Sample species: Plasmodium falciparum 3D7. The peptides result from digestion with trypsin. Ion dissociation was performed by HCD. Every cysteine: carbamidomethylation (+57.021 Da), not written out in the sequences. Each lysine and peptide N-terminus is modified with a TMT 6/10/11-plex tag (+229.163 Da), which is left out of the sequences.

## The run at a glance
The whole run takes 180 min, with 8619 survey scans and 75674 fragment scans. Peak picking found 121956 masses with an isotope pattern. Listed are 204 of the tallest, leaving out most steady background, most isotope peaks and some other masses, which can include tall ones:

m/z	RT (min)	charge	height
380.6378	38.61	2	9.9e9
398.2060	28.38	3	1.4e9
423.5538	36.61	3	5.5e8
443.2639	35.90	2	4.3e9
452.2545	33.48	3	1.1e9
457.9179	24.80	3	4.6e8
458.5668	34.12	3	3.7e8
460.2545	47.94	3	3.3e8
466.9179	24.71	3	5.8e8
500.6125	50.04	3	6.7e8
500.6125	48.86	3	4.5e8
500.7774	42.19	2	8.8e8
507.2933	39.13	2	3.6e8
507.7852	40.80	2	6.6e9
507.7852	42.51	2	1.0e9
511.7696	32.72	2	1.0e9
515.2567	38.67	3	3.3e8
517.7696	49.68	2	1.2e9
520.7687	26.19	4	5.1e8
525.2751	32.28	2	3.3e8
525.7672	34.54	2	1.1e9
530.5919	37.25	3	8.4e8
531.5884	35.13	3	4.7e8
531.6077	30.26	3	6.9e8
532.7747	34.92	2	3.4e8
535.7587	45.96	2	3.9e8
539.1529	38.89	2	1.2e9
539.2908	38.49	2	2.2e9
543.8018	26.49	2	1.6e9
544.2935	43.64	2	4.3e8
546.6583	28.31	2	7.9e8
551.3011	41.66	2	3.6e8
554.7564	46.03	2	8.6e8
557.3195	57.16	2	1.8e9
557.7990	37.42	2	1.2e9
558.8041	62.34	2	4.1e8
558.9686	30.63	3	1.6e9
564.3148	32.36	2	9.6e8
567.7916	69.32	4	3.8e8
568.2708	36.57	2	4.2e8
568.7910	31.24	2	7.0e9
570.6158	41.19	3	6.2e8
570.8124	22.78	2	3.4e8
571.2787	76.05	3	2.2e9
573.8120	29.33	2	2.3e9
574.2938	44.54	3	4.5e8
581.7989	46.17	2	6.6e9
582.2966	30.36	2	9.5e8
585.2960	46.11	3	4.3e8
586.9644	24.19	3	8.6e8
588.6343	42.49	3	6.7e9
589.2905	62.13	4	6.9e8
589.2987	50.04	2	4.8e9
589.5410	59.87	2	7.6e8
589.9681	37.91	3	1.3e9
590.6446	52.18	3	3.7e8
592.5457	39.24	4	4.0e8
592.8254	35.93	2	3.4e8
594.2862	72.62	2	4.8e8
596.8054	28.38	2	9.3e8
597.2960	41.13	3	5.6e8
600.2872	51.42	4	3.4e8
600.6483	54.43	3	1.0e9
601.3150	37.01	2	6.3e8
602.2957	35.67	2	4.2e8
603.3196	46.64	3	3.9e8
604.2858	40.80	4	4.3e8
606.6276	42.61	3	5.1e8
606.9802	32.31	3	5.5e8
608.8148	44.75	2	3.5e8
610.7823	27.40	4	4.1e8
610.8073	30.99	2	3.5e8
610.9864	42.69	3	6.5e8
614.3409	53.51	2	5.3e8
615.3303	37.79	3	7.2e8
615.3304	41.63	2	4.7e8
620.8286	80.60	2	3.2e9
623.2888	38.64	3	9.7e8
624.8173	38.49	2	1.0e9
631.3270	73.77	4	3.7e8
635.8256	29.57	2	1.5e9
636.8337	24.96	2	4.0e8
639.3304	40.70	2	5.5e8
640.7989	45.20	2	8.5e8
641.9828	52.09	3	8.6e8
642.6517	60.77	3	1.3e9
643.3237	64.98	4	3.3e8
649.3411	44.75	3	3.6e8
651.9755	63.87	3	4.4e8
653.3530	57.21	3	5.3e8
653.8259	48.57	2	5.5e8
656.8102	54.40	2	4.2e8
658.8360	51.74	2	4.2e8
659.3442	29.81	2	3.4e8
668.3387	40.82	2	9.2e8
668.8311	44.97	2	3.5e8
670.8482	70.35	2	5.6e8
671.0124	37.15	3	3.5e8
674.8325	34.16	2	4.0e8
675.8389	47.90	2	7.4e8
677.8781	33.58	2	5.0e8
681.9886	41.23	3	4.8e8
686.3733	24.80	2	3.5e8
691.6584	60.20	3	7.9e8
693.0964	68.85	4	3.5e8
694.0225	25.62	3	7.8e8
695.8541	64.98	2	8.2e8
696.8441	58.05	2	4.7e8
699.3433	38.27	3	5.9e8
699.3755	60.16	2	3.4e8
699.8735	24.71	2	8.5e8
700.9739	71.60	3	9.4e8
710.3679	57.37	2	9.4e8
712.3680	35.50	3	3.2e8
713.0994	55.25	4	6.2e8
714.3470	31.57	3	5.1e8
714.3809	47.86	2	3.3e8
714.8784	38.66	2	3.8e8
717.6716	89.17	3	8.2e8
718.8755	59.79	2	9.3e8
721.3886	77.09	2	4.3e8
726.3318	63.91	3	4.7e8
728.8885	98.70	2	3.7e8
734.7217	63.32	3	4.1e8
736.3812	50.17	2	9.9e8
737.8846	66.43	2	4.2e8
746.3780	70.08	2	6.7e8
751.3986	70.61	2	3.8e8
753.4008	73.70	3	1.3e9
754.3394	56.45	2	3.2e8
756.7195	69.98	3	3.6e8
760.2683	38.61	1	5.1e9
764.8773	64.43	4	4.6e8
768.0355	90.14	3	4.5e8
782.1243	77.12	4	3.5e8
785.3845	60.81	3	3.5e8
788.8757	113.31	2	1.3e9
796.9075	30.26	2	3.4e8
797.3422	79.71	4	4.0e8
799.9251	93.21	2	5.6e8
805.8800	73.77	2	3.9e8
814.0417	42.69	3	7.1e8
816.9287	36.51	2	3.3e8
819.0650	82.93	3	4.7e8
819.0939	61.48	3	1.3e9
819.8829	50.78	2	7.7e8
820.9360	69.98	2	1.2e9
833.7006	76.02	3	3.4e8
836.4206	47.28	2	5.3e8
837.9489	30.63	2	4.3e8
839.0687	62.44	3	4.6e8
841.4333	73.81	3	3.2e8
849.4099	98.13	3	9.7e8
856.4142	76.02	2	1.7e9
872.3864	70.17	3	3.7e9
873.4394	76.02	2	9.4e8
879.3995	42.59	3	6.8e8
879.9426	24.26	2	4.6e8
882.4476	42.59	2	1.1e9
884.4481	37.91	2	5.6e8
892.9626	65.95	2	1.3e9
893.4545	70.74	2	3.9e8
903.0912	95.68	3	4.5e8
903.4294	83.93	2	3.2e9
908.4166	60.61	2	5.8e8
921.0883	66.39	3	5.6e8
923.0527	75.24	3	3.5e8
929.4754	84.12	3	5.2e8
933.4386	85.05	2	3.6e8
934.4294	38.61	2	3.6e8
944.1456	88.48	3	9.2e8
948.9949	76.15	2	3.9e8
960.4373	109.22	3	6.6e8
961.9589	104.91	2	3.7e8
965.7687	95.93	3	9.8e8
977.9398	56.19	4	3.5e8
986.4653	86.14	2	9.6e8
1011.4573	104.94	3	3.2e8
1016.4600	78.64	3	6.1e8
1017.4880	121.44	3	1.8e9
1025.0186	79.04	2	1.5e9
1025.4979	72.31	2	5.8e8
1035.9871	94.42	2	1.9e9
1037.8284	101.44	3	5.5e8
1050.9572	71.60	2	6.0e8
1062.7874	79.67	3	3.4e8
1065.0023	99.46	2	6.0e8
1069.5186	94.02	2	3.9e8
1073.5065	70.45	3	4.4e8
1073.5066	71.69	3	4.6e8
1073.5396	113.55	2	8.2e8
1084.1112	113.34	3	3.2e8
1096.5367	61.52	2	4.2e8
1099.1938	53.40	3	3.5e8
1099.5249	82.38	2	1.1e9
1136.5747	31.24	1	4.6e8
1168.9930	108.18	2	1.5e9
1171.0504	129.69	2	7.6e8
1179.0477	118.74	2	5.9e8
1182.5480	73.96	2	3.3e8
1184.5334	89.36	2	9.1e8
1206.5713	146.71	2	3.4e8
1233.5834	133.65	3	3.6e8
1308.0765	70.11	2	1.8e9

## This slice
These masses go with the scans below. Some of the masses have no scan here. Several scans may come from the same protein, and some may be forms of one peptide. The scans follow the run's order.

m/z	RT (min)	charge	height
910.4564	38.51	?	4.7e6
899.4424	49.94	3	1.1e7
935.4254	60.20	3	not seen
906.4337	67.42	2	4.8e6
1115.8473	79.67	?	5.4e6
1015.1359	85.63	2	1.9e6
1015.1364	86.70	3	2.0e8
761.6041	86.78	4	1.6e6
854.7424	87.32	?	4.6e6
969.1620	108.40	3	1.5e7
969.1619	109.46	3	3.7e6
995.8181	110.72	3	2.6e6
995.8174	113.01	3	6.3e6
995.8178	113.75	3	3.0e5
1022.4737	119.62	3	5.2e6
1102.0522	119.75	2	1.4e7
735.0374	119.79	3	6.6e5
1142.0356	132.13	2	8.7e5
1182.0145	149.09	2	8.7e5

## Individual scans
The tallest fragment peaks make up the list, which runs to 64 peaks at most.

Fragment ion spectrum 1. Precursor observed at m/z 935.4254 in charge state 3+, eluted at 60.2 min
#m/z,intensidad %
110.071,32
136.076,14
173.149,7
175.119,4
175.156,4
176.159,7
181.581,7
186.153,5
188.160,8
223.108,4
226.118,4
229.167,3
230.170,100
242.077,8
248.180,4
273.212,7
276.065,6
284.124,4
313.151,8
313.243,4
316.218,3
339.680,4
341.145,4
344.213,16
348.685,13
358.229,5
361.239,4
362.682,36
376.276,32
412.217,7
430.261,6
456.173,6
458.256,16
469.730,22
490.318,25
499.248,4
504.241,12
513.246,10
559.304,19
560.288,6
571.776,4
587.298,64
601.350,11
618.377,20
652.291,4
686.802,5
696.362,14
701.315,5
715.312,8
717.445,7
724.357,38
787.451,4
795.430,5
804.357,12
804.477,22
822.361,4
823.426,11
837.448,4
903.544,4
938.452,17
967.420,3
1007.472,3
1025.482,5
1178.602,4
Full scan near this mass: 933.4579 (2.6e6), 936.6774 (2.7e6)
Peak labels: y1 at 376.276 | y2 at 490.318 | y3 at 618.377 | y4 at 717.445 | y5 at 804.477 | y6 at 903.544 | y8 at 1178.602 | b1 at 344.213 | b2 at 458.256 | b3 at 587.298 | b4 at 724.357 | b4++ at 362.682 | b5 at 823.426 | b5++ at 412.217 | b6 at 938.452 | b6++ at 469.730 | b7 at 1025.482 | b7++ at 513.246 | b9++ at 652.291 | y3-NH3 at 601.350 | y5-NH3 at 787.451 | b7-H2O at 1007.472 | b7-H2O++ at 504.241 | b10-H3PO4++ at 686.802 | b11-H3PO4++ at 715.312 | b13-H3PO4++ at 822.361 | a1 at 316.218 | a2 at 430.261 | a3 at 559.304 | a4 at 696.362 | a5 at 795.430 | DC internal at 276.065 | Imm-H at 110.071 | Imm-Y at 136.076 | intact tag at 230.170
Likeliest peptide: NNEHVDSYDS[Phospho]GVDCVSVQNK 98%
Source protein: Polyadenylate-binding protein-interacting protein 1, putative (PF3D7_1107300, Q8IIS9)

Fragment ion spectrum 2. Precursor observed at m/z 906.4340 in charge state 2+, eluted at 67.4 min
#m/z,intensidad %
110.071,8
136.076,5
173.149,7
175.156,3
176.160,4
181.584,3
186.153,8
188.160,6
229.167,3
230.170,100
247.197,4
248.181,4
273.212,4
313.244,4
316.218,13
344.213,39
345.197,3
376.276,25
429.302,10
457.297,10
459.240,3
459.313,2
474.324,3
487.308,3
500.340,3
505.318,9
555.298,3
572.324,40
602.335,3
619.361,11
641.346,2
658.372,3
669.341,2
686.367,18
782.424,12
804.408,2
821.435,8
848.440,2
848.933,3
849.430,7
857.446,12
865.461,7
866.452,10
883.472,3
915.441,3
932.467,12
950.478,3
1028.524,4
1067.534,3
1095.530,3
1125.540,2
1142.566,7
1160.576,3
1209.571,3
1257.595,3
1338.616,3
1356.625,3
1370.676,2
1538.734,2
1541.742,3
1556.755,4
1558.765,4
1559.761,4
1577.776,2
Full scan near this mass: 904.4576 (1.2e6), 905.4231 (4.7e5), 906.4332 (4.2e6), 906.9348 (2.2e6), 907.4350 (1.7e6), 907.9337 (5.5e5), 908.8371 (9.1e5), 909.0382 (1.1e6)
Peak labels: y1 at 376.276 | y2 at 505.318 | y3 at 619.361 | y4 at 782.424 | b1 at 344.213 | b2 at 457.297 | b3 at 572.324 | b4 at 686.367 | b5 at 849.430 | y2-H2O at 487.308 | y3-NH3 at 602.335 | y5-H3PO4 at 865.461 | y6-H3PO4 at 1028.524 | y7-H3PO4 at 1142.566 | y8-H3PO4 at 1257.595 | y9-H3PO4 at 1370.676 | b3-NH3 at 555.298 | b4-NH3 at 669.341 | b6-H3PO4 at 932.467 | b7-H3PO4 at 1095.530 | b8-H3PO4 at 1209.571 | b9-H3PO4 at 1338.616 | a1 at 316.218 | a2 at 429.302 | a4 at 658.372 | a5 at 821.435 | p-H3PO4++ at 857.446 | Imm-Y at 136.076 | intact tag at 230.170
Likeliest peptide: NLDNYT[Phospho]YNEK 99%
Source protein: Polyadenylate-binding protein-interacting protein 1, putative (PF3D7_1107300, Q8IIS9)

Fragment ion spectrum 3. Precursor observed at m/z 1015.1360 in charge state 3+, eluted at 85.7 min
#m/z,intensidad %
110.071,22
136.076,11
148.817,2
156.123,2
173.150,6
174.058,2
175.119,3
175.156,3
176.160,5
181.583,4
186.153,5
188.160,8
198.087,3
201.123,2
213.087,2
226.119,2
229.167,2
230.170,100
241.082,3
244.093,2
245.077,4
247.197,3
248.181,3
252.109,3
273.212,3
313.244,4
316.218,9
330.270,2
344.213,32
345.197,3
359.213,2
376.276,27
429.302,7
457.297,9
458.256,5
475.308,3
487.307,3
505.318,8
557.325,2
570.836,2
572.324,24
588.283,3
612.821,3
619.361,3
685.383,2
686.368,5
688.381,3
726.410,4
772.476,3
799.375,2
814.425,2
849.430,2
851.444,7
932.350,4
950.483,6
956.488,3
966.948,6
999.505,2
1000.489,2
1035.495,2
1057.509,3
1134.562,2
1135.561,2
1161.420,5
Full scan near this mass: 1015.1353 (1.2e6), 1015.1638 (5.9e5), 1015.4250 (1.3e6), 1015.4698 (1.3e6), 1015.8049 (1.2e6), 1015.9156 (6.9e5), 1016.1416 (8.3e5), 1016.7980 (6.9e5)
Relative to scan 2, this peptide measures about 1231.53 Da heavier. The peaks in common include that scan's b1, b2, b3, b4, b5, y1, y2 and y3.
Peak labels: y1 at 376.276 | y2 at 505.318 | y3 at 619.361 | b1 at 344.213 | b2 at 457.297 | b3 at 572.324 | b4 at 686.368 | b5 at 849.430 | b6 at 950.483 | y2-H2O at 487.307 | y4-H3PO4 at 688.381 | y5-H3PO4 at 851.444 | a1 at 316.218 | a2 at 429.302 | Imm-Y at 136.076 | intact tag at 230.170
Likeliest peptide: NLDNYTYNEKVS[Phospho]DYS[Phospho]NEK 60%; NLDNYTY[Phospho]NEKVSDYS[Phospho]NEK 30%
The peaks do not settle the modification site.
Source protein: Polyadenylate-binding protein-interacting protein 1, putative (PF3D7_1107300, Q8IIS9)

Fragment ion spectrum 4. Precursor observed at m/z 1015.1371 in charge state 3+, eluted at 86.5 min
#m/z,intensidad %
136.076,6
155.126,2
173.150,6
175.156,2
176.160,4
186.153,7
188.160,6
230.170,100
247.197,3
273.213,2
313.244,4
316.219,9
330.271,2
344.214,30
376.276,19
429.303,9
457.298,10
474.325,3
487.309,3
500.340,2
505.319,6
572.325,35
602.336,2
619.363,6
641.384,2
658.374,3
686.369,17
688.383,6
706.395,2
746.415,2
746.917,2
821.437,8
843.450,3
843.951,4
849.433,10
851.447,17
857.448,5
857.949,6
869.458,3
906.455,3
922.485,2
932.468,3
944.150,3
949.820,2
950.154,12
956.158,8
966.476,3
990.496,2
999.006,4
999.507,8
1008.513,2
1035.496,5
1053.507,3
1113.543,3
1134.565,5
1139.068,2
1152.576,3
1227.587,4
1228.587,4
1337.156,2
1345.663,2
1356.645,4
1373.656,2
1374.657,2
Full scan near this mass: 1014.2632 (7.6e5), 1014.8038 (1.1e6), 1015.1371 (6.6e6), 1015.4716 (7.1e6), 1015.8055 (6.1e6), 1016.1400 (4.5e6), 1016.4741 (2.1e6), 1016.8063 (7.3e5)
Relative to scan 2, this peptide measures about 1231.54 Da heavier. Recurring here: scan 2's b1, b2, b3, b4, b5, y1, y2 and y3.
Peak labels: y1 at 376.276 | y2 at 505.319 | y3 at 619.363 | b1 at 344.214 | b2 at 457.298 | b3 at 572.325 | b4 at 686.369 | b5 at 849.433 | b7 at 1113.543 | b8 at 1227.587 | b10++ at 857.448 | y2-H2O at 487.309 | y3-NH3 at 602.336 | y4-H3PO4 at 688.383 | y5-H3PO4 at 851.447 | y6-H3PO4 at 966.476 | b6-H2O at 932.468 | b13-H3PO4++ at 999.006 | a1 at 316.219 | a2 at 429.303 | a4 at 658.374 | a5 at 821.437 | Imm-Y at 136.076 | intact tag at 230.170 | b10++ 13C at 857.949 | b13-H3PO4++ 13C at 999.507 | b8 13C at 1228.587
Likeliest peptide: NLDNYTYNEKVS[Phospho]DYS[Phospho]NEK 90%; NLDNYT[Phospho]YNEKVSDYS[Phospho]NEK 5%
The peaks do not settle the modification site.
Source protein: Polyadenylate-binding protein-interacting protein 1, putative (PF3D7_1107300, Q8IIS9)

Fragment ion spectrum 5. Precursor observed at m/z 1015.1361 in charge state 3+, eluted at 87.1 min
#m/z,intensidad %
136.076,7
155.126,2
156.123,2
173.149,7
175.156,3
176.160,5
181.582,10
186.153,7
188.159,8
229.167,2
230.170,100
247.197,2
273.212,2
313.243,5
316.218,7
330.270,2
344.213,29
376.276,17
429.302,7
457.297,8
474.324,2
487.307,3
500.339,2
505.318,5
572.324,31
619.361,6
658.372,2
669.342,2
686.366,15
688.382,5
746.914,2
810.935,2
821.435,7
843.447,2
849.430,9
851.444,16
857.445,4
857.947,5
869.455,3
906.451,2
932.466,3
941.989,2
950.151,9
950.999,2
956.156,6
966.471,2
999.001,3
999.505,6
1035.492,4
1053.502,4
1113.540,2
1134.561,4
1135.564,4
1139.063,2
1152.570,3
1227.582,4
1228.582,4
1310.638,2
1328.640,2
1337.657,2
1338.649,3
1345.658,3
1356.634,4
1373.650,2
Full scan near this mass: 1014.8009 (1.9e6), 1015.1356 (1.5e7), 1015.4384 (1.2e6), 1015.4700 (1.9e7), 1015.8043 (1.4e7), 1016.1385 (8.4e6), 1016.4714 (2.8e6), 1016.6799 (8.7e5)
The same precursor as scan 4. Shared peaks include that scan's b4, b5, b7, b8, b10++, y1, y2 and y3.
Peak labels: y1 at 376.276 | y2 at 505.318 | y3 at 619.361 | b1 at 344.213 | b2 at 457.297 | b3 at 572.324 | b4 at 686.366 | b5 at 849.430 | b7 at 1113.540 | b8 at 1227.582 | b9 at 1356.634 | b10++ at 857.445 | y2-H2O at 487.307 | y4-H3PO4 at 688.382 | y5-H3PO4 at 851.444 | y6-H3PO4 at 966.471 | b4-NH3 at 669.342 | b6-H2O at 932.466 | b13-H3PO4++ at 999.001 | a1 at 316.218 | a2 at 429.302 | a4 at 658.372 | a5 at 821.435 | Imm-Y at 136.076 | intact tag at 230.170 | b10++ 13C at 857.947 | b13-H3PO4++ 13C at 999.505 | b8 13C at 1228.582
Likeliest peptide: NLDNYTYNEKVS[Phospho]DYS[Phospho]NEK 95%
Source protein: Polyadenylate-binding protein-interacting protein 1, putative (PF3D7_1107300, Q8IIS9)

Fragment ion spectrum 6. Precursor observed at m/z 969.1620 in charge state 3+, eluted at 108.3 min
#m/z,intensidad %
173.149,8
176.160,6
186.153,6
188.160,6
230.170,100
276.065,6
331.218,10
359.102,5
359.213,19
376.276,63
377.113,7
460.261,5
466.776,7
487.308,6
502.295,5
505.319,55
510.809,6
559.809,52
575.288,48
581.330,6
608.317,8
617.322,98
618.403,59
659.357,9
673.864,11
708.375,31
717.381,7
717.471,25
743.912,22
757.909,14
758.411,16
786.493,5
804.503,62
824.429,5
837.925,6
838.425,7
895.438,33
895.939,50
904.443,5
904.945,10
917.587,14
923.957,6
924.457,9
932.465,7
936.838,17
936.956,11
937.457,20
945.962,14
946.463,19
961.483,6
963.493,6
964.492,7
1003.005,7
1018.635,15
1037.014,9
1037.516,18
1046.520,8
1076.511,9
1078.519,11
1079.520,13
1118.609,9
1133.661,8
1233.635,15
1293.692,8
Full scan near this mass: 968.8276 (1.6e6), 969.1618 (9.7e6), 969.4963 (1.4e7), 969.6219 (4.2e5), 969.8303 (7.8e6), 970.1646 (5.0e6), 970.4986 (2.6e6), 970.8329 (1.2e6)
Peak labels: y1 at 376.276 | y2 at 505.319 | y3 at 618.403 | y4 at 717.471 | y5 at 804.503 | y6 at 917.587 | y7 at 1018.635 | y8 at 1133.661 | y9 at 1293.692 | b1 at 359.213 | b2 at 460.261 | b3 at 575.288 | b4++ at 466.776 | b5++ at 502.295 | b6 at 1118.609 | b6++ at 559.809 | b7 at 1233.635 | b7++ at 617.322 | b8++ at 673.864 | y2-H2O at 487.308 | y5-H2O at 786.493 | b7-H2O++ at 608.317 | b9-H3PO4++ at 708.375 | b10-H3PO4++ at 757.909 | b11-H3PO4++ at 837.925 | b12-H3PO4++ at 895.438 | b13-H3PO4++ at 945.962 | a1 at 331.218 | p-NH3+++ at 963.493 | CD internal at 276.065 | CDT-H2O internal at 359.102 | CDT internal at 377.113 | DKAD internal at 659.357 | intact tag at 230.170 | b10-H3PO4++ 13C at 758.411 | b11-H3PO4++ 13C at 838.425 | b12-H3PO4++ 13C at 895.939 | b13-H3PO4++ 13C at 946.463
Likeliest peptide: ETDKADDIS[Phospho]VCDTISVIEK 99%
Source protein: Polyadenylate-binding protein-interacting protein 1, putative (PF3D7_1107300, Q8IIS9)

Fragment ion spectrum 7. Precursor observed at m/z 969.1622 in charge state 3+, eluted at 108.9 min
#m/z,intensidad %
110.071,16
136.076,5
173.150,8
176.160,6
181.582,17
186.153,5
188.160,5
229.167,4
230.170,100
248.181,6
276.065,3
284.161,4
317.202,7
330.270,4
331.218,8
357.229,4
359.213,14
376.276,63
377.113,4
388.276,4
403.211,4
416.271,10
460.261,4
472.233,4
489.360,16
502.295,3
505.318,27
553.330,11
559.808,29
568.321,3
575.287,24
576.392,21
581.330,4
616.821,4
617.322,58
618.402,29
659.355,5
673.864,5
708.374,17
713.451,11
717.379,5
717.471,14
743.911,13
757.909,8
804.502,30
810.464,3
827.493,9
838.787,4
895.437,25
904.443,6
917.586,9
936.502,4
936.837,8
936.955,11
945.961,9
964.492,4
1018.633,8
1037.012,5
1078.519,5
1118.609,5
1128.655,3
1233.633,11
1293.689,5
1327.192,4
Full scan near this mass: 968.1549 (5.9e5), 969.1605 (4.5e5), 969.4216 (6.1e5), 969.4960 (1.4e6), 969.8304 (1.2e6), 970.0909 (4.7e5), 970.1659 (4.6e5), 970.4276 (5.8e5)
The same precursor as scan 6. Recurring here: scan 6's y1, y2, y3, y4, y5, y6, y7 and y9.
Peak labels: y1 at 376.276 | y2 at 505.318 | y3 at 618.402 | y4 at 717.471 | y5 at 804.502 | y6 at 917.586 | y7 at 1018.633 | y9 at 1293.689 | b1 at 359.213 | b2 at 460.261 | b3 at 575.287 | b5++ at 502.295 | b6 at 1118.609 | b6++ at 559.808 | b7 at 1233.633 | b7++ at 617.322 | b8++ at 673.864 | b9-H3PO4++ at 708.374 | b10-H3PO4++ at 757.909 | b12-H3PO4++ at 895.437 | b13-H3PO4++ at 945.961 | a1 at 331.218 | p-H3PO4+++ at 936.502 | CD internal at 276.065 | CDT internal at 377.113 | DKAD internal at 659.355 | intact tag at 230.170 | p-H3PO4+++ 13C at 936.837
Likeliest peptide: ETDKADDIS[Phospho]VCDTISVIEK 99%
Source protein: Polyadenylate-binding protein-interacting protein 1, putative (PF3D7_1107300, Q8IIS9)

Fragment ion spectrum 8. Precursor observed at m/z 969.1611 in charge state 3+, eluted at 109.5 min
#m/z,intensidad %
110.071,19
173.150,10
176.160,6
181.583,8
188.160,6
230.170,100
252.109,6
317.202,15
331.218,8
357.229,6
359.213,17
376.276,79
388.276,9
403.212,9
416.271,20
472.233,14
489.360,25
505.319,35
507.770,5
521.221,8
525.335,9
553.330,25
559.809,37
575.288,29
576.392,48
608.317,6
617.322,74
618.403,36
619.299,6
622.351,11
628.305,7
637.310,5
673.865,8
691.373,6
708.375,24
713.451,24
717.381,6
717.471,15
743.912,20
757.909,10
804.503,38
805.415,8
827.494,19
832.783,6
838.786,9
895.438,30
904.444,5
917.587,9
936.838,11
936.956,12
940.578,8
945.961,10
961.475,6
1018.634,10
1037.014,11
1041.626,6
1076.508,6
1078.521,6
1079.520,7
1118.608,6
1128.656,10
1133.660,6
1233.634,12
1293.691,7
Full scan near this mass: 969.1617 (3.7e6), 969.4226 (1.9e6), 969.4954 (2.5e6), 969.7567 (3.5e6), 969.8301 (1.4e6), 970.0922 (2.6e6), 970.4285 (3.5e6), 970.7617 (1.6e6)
The same precursor as scan 6. The peaks in common include that scan's y2, y3, y4, y5, y6, y7, y8 and y9.
Peak labels: y1 at 376.276 | y2 at 505.319 | y3 at 618.403 | y4 at 717.471 | y5 at 804.503 | y6 at 917.587 | y7 at 1018.634 | y8 at 1133.660 | y9 at 1293.691 | b1 at 359.213 | b3 at 575.288 | b6 at 1118.608 | b6++ at 559.809 | b7 at 1233.634 | b7++ at 617.322 | b8++ at 673.865 | b7-H2O++ at 608.317 | b9-H3PO4++ at 708.375 | b10-H3PO4++ at 757.909 | b12-H3PO4++ at 895.438 | b13-H3PO4++ at 945.961 | a1 at 331.218 | intact tag at 230.170
Likeliest peptide: ETDKADDIS[Phospho]VCDTISVIEK 99%
Source protein: Polyadenylate-binding protein-interacting protein 1, putative (PF3D7_1107300, Q8IIS9)

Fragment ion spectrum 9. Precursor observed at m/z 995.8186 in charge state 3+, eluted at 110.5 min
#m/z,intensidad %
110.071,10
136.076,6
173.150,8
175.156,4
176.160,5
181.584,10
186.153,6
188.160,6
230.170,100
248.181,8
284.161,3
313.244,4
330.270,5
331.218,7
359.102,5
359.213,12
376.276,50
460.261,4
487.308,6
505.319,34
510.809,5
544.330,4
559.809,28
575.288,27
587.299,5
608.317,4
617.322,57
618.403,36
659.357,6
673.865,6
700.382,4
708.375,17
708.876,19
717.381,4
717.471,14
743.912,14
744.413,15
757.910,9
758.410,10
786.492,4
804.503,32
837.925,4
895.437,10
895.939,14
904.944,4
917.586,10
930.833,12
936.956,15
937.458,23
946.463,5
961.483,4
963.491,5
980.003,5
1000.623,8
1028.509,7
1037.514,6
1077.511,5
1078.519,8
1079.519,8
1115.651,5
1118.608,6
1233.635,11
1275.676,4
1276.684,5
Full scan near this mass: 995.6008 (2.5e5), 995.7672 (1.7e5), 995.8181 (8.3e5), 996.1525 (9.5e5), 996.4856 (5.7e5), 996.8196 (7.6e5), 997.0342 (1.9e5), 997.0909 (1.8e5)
Relative to scan 7, the neutral mass is about 79.97 Da heavier. Recurring here: that scan's b7++, b8++, y1, y2, y3, y4, y5 and y6.
Peak labels: y1 at 376.276 | y2 at 505.319 | y3 at 618.403 | y4 at 717.471 | y5 at 804.503 | y6 at 917.586 | b1 at 359.213 | b2 at 460.261 | b3 at 575.288 | b6 at 1118.608 | b6++ at 559.809 | b7 at 1233.635 | b7++ at 617.322 | b8++ at 673.865 | y2-H2O at 487.308 | y5-H2O at 786.492 | y7-H3PO4 at 1000.623 | y8-H3PO4 at 1115.651 | y9-H3PO4 at 1275.676 | b7-H2O++ at 608.317 | b9-H3PO4++ at 708.375 | b10-H3PO4++ at 757.910 | b11-H3PO4++ at 837.925 | b12-H3PO4++ at 895.437 | a1 at 331.218 | DKA internal at 544.330 | DKAD internal at 659.357 | intact tag at 230.170 | b9-H3PO4++ 13C at 708.876 | b10-H3PO4++ 13C at 758.410 | b12-H3PO4++ 13C at 895.939 | y9-H3PO4 13C at 1276.684
Likeliest peptide: ETDKADDIS[Phospho]VCDT[Phospho]ISVIEK 98%
Source protein: Polyadenylate-binding protein-interacting protein 1, putative (PF3D7_1107300, Q8IIS9)

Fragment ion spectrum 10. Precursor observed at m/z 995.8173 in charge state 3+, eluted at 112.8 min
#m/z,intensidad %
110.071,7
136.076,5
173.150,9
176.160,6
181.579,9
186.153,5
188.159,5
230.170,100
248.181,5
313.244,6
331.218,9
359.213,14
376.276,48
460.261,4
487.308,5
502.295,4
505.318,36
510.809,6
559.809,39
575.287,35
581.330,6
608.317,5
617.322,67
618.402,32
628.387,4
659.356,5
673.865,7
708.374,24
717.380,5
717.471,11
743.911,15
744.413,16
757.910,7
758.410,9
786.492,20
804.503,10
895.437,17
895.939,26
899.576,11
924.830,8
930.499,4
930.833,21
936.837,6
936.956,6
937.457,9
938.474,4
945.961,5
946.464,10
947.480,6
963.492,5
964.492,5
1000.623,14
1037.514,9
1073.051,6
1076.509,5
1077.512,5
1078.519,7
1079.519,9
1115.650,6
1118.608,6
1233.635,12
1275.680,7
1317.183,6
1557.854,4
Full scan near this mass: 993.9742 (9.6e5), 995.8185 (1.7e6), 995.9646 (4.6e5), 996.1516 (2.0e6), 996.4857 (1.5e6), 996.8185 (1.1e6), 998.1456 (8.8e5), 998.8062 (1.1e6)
Same precursor as scan 9, but 2 min later. A modification may sit on another residue here, which would move the fragments between the two sites. Shared peaks include that scan's b6++, b7, b7++, b8++, y1, y2, y3 and y4.
Peak labels: y1 at 376.276 | y2 at 505.318 | y3 at 618.402 | y4 at 717.471 | b1 at 359.213 | b2 at 460.261 | b3 at 575.287 | b5++ at 502.295 | b6 at 1118.608 | b6++ at 559.809 | b7 at 1233.635 | b7++ at 617.322 | b8++ at 673.865 | y2-H2O at 487.308 | y5-H3PO4 at 786.492 | y6-H3PO4 at 899.576 | y7-H3PO4 at 1000.623 | y8-H3PO4 at 1115.650 | y9-H3PO4 at 1275.680 | b7-H2O++ at 608.317 | b9-H3PO4++ at 708.374 | b10-H3PO4++ at 757.910 | b12-H3PO4++ at 895.437 | b13-H3PO4++ at 945.961 | a1 at 331.218 | DKAD internal at 659.356 | intact tag at 230.170 | b10-H3PO4++ 13C at 758.410 | b12-H3PO4++ 13C at 895.939 | b13-H3PO4++ 13C at 946.464
Likeliest peptide: ETDKADDIS[Phospho]VCDTIS[Phospho]VIEK 98%
Source protein: Polyadenylate-binding protein-interacting protein 1, putative (PF3D7_1107300, Q8IIS9)

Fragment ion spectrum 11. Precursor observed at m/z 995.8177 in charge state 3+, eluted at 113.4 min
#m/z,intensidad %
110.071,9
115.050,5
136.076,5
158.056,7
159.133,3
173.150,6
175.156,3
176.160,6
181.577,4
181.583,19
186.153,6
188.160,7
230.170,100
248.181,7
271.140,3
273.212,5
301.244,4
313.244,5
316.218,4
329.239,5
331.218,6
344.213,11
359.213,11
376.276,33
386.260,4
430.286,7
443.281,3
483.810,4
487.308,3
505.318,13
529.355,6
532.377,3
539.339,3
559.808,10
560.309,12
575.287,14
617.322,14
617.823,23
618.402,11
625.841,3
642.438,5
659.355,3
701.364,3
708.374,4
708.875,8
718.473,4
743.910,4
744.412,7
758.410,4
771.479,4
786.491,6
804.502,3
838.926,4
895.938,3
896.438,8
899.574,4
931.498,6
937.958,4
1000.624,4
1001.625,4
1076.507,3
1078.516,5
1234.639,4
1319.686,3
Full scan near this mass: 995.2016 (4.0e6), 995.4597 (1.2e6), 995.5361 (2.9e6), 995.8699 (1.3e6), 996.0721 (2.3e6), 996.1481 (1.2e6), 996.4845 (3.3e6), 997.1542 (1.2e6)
The same precursor as scan 10. The peaks in common include that scan's b1, b3, b6++, b7++, y1, y2 and y3.
Peak labels: y1 at 376.276 | y2 at 505.318 | y3 at 618.402 | b1 at 359.213 | b3 at 575.287 | b6++ at 559.808 | b7++ at 617.322 | y2-H2O at 487.308 | y5-H3PO4 at 786.491 | y6-H3PO4 at 899.574 | y7-H3PO4 at 1000.624 | b9-H3PO4++ at 708.374 | a1 at 331.218 | DKAD internal at 659.355 | intact tag at 230.170 | b6++ 13C at 560.309 | y7-H3PO4 13C at 1001.625
Likeliest peptide: ETDKADDIS[Phospho]VCDTIS[Phospho]VIEK 70%; ETDKADDIS[Phospho]VCDT[Phospho]ISVIEK 25%
The peaks do not settle the modification site.
Source protein: Polyadenylate-binding protein-interacting protein 1, putative (PF3D7_1107300, Q8IIS9)

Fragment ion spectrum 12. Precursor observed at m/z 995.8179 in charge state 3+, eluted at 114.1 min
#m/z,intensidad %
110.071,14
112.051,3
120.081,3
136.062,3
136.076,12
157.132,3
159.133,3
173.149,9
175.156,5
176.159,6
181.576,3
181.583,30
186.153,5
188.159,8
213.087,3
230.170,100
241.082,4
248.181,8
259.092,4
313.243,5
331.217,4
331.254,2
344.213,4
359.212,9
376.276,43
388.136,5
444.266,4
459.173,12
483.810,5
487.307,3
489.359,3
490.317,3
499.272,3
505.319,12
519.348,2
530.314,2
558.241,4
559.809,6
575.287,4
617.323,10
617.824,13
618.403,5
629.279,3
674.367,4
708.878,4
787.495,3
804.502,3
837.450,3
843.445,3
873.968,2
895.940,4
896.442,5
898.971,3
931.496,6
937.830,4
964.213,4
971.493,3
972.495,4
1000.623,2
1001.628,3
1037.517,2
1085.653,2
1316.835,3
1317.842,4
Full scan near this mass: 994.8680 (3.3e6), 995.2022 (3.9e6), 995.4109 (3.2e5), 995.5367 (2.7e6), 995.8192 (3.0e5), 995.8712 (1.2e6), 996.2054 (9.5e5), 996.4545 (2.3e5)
Same precursor as scan 10. A modification may sit on another residue here, which would move the fragments between the two sites. Recurring here: scan 10's b1, b3, b6++, b7++, y1, y2 and y3.
Peak labels: y1 at 376.276 | y2 at 505.319 | y3 at 618.403 | y5 at 804.502 | b1 at 359.212 | b3 at 575.287 | b6++ at 559.809 | b7++ at 617.323 | y2-H2O at 487.307 | y7-H3PO4 at 1000.623 | a1 at 331.217 | intact tag at 230.170 | b7++ 13C at 617.824 | y7-H3PO4 13C at 1001.628
Likeliest peptide: ETDKADDIS[Phospho]VCDT[Phospho]ISVIEK 90%; ETDKADDIS[Phospho]VCDTIS[Phospho]VIEK 5%
The peaks do not settle the modification site.
Source protein: Polyadenylate-binding protein-interacting protein 1, putative (PF3D7_1107300, Q8IIS9)

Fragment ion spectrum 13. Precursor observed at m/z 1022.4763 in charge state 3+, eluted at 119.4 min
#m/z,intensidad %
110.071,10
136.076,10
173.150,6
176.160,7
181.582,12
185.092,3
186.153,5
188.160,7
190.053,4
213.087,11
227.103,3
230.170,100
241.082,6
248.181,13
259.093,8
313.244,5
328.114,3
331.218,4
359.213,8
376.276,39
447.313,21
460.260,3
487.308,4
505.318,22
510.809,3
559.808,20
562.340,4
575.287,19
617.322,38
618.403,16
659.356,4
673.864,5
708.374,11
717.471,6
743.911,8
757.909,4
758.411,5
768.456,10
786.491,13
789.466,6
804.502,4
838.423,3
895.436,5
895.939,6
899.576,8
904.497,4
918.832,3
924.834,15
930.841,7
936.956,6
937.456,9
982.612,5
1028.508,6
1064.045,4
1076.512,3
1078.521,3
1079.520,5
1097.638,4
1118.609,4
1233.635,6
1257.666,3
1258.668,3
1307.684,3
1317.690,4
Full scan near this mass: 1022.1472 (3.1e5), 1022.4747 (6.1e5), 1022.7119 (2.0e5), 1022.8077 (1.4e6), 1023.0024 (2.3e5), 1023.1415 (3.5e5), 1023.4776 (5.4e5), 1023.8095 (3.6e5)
Relative to scan 9, this peptide measures about 79.97 Da heavier. Shared peaks include that scan's b6++, b7, b7++, b8++, y1, y2, y3 and y4.
Peak labels: y1 at 376.276 | y2 at 505.318 | y3 at 618.403 | y4 at 717.471 | b1 at 359.213 | b2 at 460.260 | b3 at 575.287 | b6 at 1118.609 | b6++ at 559.808 | b7 at 1233.635 | b7++ at 617.322 | b8++ at 673.864 | y2-H2O at 487.308 | y5-H3PO4 at 786.491 | y6-H3PO4 at 899.576 | b9-H3PO4++ at 708.374 | b10-H3PO4++ at 757.909 | b12-H3PO4++ at 895.436 | a1 at 331.218 | DKAD internal at 659.356 | intact tag at 230.170 | b10-H3PO4++ 13C at 758.411 | b12-H3PO4++ 13C at 895.939
Likeliest peptide: ETDKADDIS[Phospho]VCDT[Phospho]IS[Phospho]VIEK 99%
Source protein: Polyadenylate-binding protein-interacting protein 1, putative (PF3D7_1107300, Q8IIS9)

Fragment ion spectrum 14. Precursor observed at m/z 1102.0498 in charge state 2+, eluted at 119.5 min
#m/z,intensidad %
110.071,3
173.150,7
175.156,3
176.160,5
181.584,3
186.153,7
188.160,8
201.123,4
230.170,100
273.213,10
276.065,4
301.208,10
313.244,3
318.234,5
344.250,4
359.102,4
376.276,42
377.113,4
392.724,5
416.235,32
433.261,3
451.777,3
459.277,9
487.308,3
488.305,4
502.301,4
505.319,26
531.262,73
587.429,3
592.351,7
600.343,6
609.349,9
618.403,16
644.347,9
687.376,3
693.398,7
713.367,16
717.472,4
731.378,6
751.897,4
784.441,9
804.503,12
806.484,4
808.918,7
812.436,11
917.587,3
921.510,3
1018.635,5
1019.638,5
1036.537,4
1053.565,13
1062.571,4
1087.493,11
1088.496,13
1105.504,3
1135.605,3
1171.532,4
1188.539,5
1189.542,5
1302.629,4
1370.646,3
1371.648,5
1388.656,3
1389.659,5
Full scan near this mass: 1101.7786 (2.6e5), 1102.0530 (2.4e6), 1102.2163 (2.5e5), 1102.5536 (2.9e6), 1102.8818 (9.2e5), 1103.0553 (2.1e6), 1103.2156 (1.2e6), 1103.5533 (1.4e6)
Compared with scan 8, the neutral mass is about 702.38 Da lighter. Recurring here: that scan's y1, y2, y3, y4, y5, y6 and y7. Moved by the same mass: that scan's b6 to 416.235 (b2 here), b7 to 531.262 (b3 here).
Peak labels: y1 at 376.276 | y2 at 505.319 | y3 at 618.403 | y4 at 717.472 | y5 at 804.503 | y6 at 917.587 | y7 at 1018.635 | b1 at 301.208 | b2 at 416.235 | b3 at 531.262 | b4 at 644.347 | y2-H2O at 487.308 | b5-H3PO4 at 713.367 | b6-H3PO4 at 812.436 | b8-H3PO4 at 1087.493 | b9-H3PO4 at 1188.539 | b11-H3PO4 at 1388.656 | a1 at 273.213 | IS internal at 201.123 | CD internal at 276.065 | CDT-H2O internal at 359.102 | CDT internal at 377.113 | intact tag at 230.170 | y7 13C at 1019.638 | b8-H3PO4 13C at 1088.496 | b9-H3PO4 13C at 1189.542 | b11-H3PO4 13C at 1389.659
Likeliest peptide: ADDIS[Phospho]VCDTISVIEK 85%; ADDISVCDT[Phospho]ISVIEK 15%
The peaks do not settle the modification site.
Source protein: Polyadenylate-binding protein-interacting protein 1, putative (PF3D7_1107300, Q8IIS9)

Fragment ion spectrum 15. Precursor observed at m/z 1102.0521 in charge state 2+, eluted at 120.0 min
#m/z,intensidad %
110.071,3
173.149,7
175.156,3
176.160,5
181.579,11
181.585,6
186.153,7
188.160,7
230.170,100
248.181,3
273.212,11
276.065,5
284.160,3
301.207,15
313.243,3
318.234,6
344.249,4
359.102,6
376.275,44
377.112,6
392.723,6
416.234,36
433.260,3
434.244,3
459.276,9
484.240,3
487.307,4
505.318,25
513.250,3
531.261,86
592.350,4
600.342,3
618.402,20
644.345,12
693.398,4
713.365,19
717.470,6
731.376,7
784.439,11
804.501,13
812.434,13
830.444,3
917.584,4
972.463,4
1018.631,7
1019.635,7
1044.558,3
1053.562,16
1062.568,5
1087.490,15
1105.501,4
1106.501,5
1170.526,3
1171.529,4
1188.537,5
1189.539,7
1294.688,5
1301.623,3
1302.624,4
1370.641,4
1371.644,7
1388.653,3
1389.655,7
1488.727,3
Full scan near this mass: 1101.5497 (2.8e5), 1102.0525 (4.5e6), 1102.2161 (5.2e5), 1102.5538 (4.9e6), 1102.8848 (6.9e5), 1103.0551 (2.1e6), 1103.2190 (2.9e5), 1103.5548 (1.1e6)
The same precursor as scan 14. The peaks in common include that scan's b4, y1, y2, y3, y4, y5, y6 and y7.
Peak labels: y1 at 376.275 | y2 at 505.318 | y3 at 618.402 | y4 at 717.470 | y5 at 804.501 | y6 at 917.584 | y7 at 1018.631 | b1 at 301.207 | b2 at 416.234 | b3 at 531.261 | b4 at 644.345 | y2-H2O at 487.307 | b3-H2O at 513.250 | b5-H3PO4 at 713.365 | b6-H3PO4 at 812.434 | b7-H3PO4 at 972.463 | b8-H3PO4 at 1087.490 | b9-H3PO4 at 1188.537 | b10-H3PO4 at 1301.623 | b11-H3PO4 at 1388.653 | a1 at 273.212 | CD internal at 276.065 | CDT-H2O internal at 359.102 | CDT internal at 377.112 | intact tag at 230.170 | y7 13C at 1019.635 | b9-H3PO4 13C at 1189.539 | b10-H3PO4 13C at 1302.624
Likeliest peptide: ADDIS[Phospho]VCDTISVIEK 75%; ADDISVCDT[Phospho]ISVIEK 20%
The peaks do not settle the modification site.
Source protein: Polyadenylate-binding protein-interacting protein 1, putative (PF3D7_1107300, Q8IIS9)

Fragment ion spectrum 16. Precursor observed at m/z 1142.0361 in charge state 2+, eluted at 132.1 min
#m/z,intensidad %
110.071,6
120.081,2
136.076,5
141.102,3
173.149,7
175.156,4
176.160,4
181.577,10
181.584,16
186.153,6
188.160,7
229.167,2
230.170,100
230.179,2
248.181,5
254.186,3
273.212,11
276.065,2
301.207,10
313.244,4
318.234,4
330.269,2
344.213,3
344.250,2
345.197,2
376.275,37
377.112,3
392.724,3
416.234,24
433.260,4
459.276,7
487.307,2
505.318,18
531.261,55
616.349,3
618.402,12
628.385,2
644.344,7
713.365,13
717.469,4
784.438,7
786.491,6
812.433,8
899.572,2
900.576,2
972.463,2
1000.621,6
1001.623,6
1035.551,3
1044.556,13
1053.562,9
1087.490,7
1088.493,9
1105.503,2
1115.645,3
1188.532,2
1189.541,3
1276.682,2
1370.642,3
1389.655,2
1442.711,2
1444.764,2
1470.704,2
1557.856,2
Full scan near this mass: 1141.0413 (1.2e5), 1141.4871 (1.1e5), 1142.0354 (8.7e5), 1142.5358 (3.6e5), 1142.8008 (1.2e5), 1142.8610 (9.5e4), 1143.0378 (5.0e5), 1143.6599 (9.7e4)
Relative to scan 14, the neutral mass is about 79.97 Da heavier. Shared peaks include scan 14's b1, b2, b3, b4, y1, y2, y3 and y4.
Peak labels: y1 at 376.275 | y2 at 505.318 | y3 at 618.402 | y4 at 717.469 | b1 at 301.207 | b2 at 416.234 | b3 at 531.261 | b4 at 644.344 | y2-H2O at 487.307 | y5-H3PO4 at 786.491 | y6-H3PO4 at 899.572 | y7-H3PO4 at 1000.621 | y8-H3PO4 at 1115.645 | b5-H3PO4 at 713.365 | b6-H3PO4 at 812.433 | b7-H3PO4 at 972.463 | b8-H3PO4 at 1087.490 | b9-H3PO4 at 1188.532 | a1 at 273.212 | a4 at 616.349 | CD internal at 276.065 | CDT internal at 377.112 | intact tag at 230.170 | y7-H3PO4 13C at 1001.623 | b8-H3PO4 13C at 1088.493
Likeliest peptide: ADDIS[Phospho]VCDTIS[Phospho]VIEK 99%
Source protein: Polyadenylate-binding protein-interacting protein 1, putative (PF3D7_1107300, Q8IIS9)

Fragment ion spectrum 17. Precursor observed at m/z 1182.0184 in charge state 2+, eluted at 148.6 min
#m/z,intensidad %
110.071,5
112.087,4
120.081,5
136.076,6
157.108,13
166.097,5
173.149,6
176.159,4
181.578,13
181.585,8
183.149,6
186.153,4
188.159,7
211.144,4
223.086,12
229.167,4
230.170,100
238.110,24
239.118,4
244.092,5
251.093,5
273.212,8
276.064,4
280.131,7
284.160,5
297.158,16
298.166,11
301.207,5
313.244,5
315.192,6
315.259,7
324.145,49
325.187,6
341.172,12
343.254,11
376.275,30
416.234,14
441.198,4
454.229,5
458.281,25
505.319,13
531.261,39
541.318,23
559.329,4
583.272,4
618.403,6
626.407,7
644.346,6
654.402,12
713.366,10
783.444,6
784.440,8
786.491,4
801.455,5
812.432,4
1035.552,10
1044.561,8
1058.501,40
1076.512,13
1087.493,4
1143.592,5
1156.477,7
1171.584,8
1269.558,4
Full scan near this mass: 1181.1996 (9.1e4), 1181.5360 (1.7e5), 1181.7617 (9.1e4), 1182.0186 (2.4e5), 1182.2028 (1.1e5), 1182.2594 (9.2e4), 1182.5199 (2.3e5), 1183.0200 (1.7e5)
Against scan 16, this peptide measures about 79.96 Da heavier. The peaks in common include scan 16's b1, b2, b3, b4, y1, y2 and y3.
Peak labels: y1 at 376.275 | y2 at 505.319 | y3 at 618.403 | b1 at 301.207 | b2 at 416.234 | b3 at 531.261 | b4 at 644.346 | y5-H3PO4 at 786.491 | b5-H3PO4 at 713.366 | b6-H3PO4 at 812.432 | b8-H3PO4 at 1087.493 | a1 at 273.212 | intact tag at 230.170
Likeliest peptide: ADDIS[Phospho]VCDT[Phospho]IS[Phospho]VIEK 98%
Source protein: Polyadenylate-binding protein-interacting protein 1, putative (PF3D7_1107300, Q8IIS9)

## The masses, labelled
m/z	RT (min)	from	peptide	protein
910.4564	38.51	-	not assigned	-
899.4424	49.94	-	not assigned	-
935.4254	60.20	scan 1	NNEHVDSYDS[Phospho]GVDCVSVQNK	Polyadenylate-binding protein-interacting protein 1, putative (Q8IIS9)
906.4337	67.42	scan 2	NLDNYT[Phospho]YNEK	Polyadenylate-binding protein-interacting protein 1, putative (Q8IIS9)
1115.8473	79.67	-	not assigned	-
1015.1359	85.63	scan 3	NLDNYTYNEKVS[Phospho]DYS[Phospho]NEK (site uncertain)	Polyadenylate-binding protein-interacting protein 1, putative (Q8IIS9)
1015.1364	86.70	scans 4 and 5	NLDNYTYNEKVS[Phospho]DYS[Phospho]NEK	Polyadenylate-binding protein-interacting protein 1, putative (Q8IIS9)
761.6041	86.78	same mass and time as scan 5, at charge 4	NLDNYTYNEKVS[Phospho]DYS[Phospho]NEK	Polyadenylate-binding protein-interacting protein 1, putative (Q8IIS9)
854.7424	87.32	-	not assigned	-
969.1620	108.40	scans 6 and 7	ETDKADDIS[Phospho]VCDTISVIEK	Polyadenylate-binding protein-interacting protein 1, putative (Q8IIS9)
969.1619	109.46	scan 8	ETDKADDIS[Phospho]VCDTISVIEK	Polyadenylate-binding protein-interacting protein 1, putative (Q8IIS9)
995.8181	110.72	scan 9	ETDKADDIS[Phospho]VCDT[Phospho]ISVIEK	Polyadenylate-binding protein-interacting protein 1, putative (Q8IIS9)
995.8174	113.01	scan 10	ETDKADDIS[Phospho]VCDTIS[Phospho]VIEK	Polyadenylate-binding protein-interacting protein 1, putative (Q8IIS9)
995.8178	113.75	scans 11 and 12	ETDKADDIS[Phospho]VCDT[Phospho]ISVIEK (site uncertain)	Polyadenylate-binding protein-interacting protein 1, putative (Q8IIS9)
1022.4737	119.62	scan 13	ETDKADDIS[Phospho]VCDT[Phospho]IS[Phospho]VIEK	Polyadenylate-binding protein-interacting protein 1, putative (Q8IIS9)
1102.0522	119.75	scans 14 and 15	ADDIS[Phospho]VCDTISVIEK (site uncertain)	Polyadenylate-binding protein-interacting protein 1, putative (Q8IIS9)
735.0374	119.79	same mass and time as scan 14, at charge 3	ADDIS[Phospho]VCDTISVIEK (site uncertain)	Polyadenylate-binding protein-interacting protein 1, putative (Q8IIS9)
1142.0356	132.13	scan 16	ADDIS[Phospho]VCDTIS[Phospho]VIEK	Polyadenylate-binding protein-interacting protein 1, putative (Q8IIS9)
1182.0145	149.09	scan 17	ADDIS[Phospho]VCDT[Phospho]IS[Phospho]VIEK	Polyadenylate-binding protein-interacting protein 1, putative (Q8IIS9)

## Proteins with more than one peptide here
- Scans 1, 2, 3, 4, 5, 6, 7, 8, 9, 10, 11, 12, 13, 14, 15, 16 and 17: 5 peptides of Polyadenylate-binding protein-interacting protein 1, putative (PF3D7_1107300, Q8IIS9). These scans cover residues 1997-2016, 2019-2037 and 2049-2066 of its 3334 residues.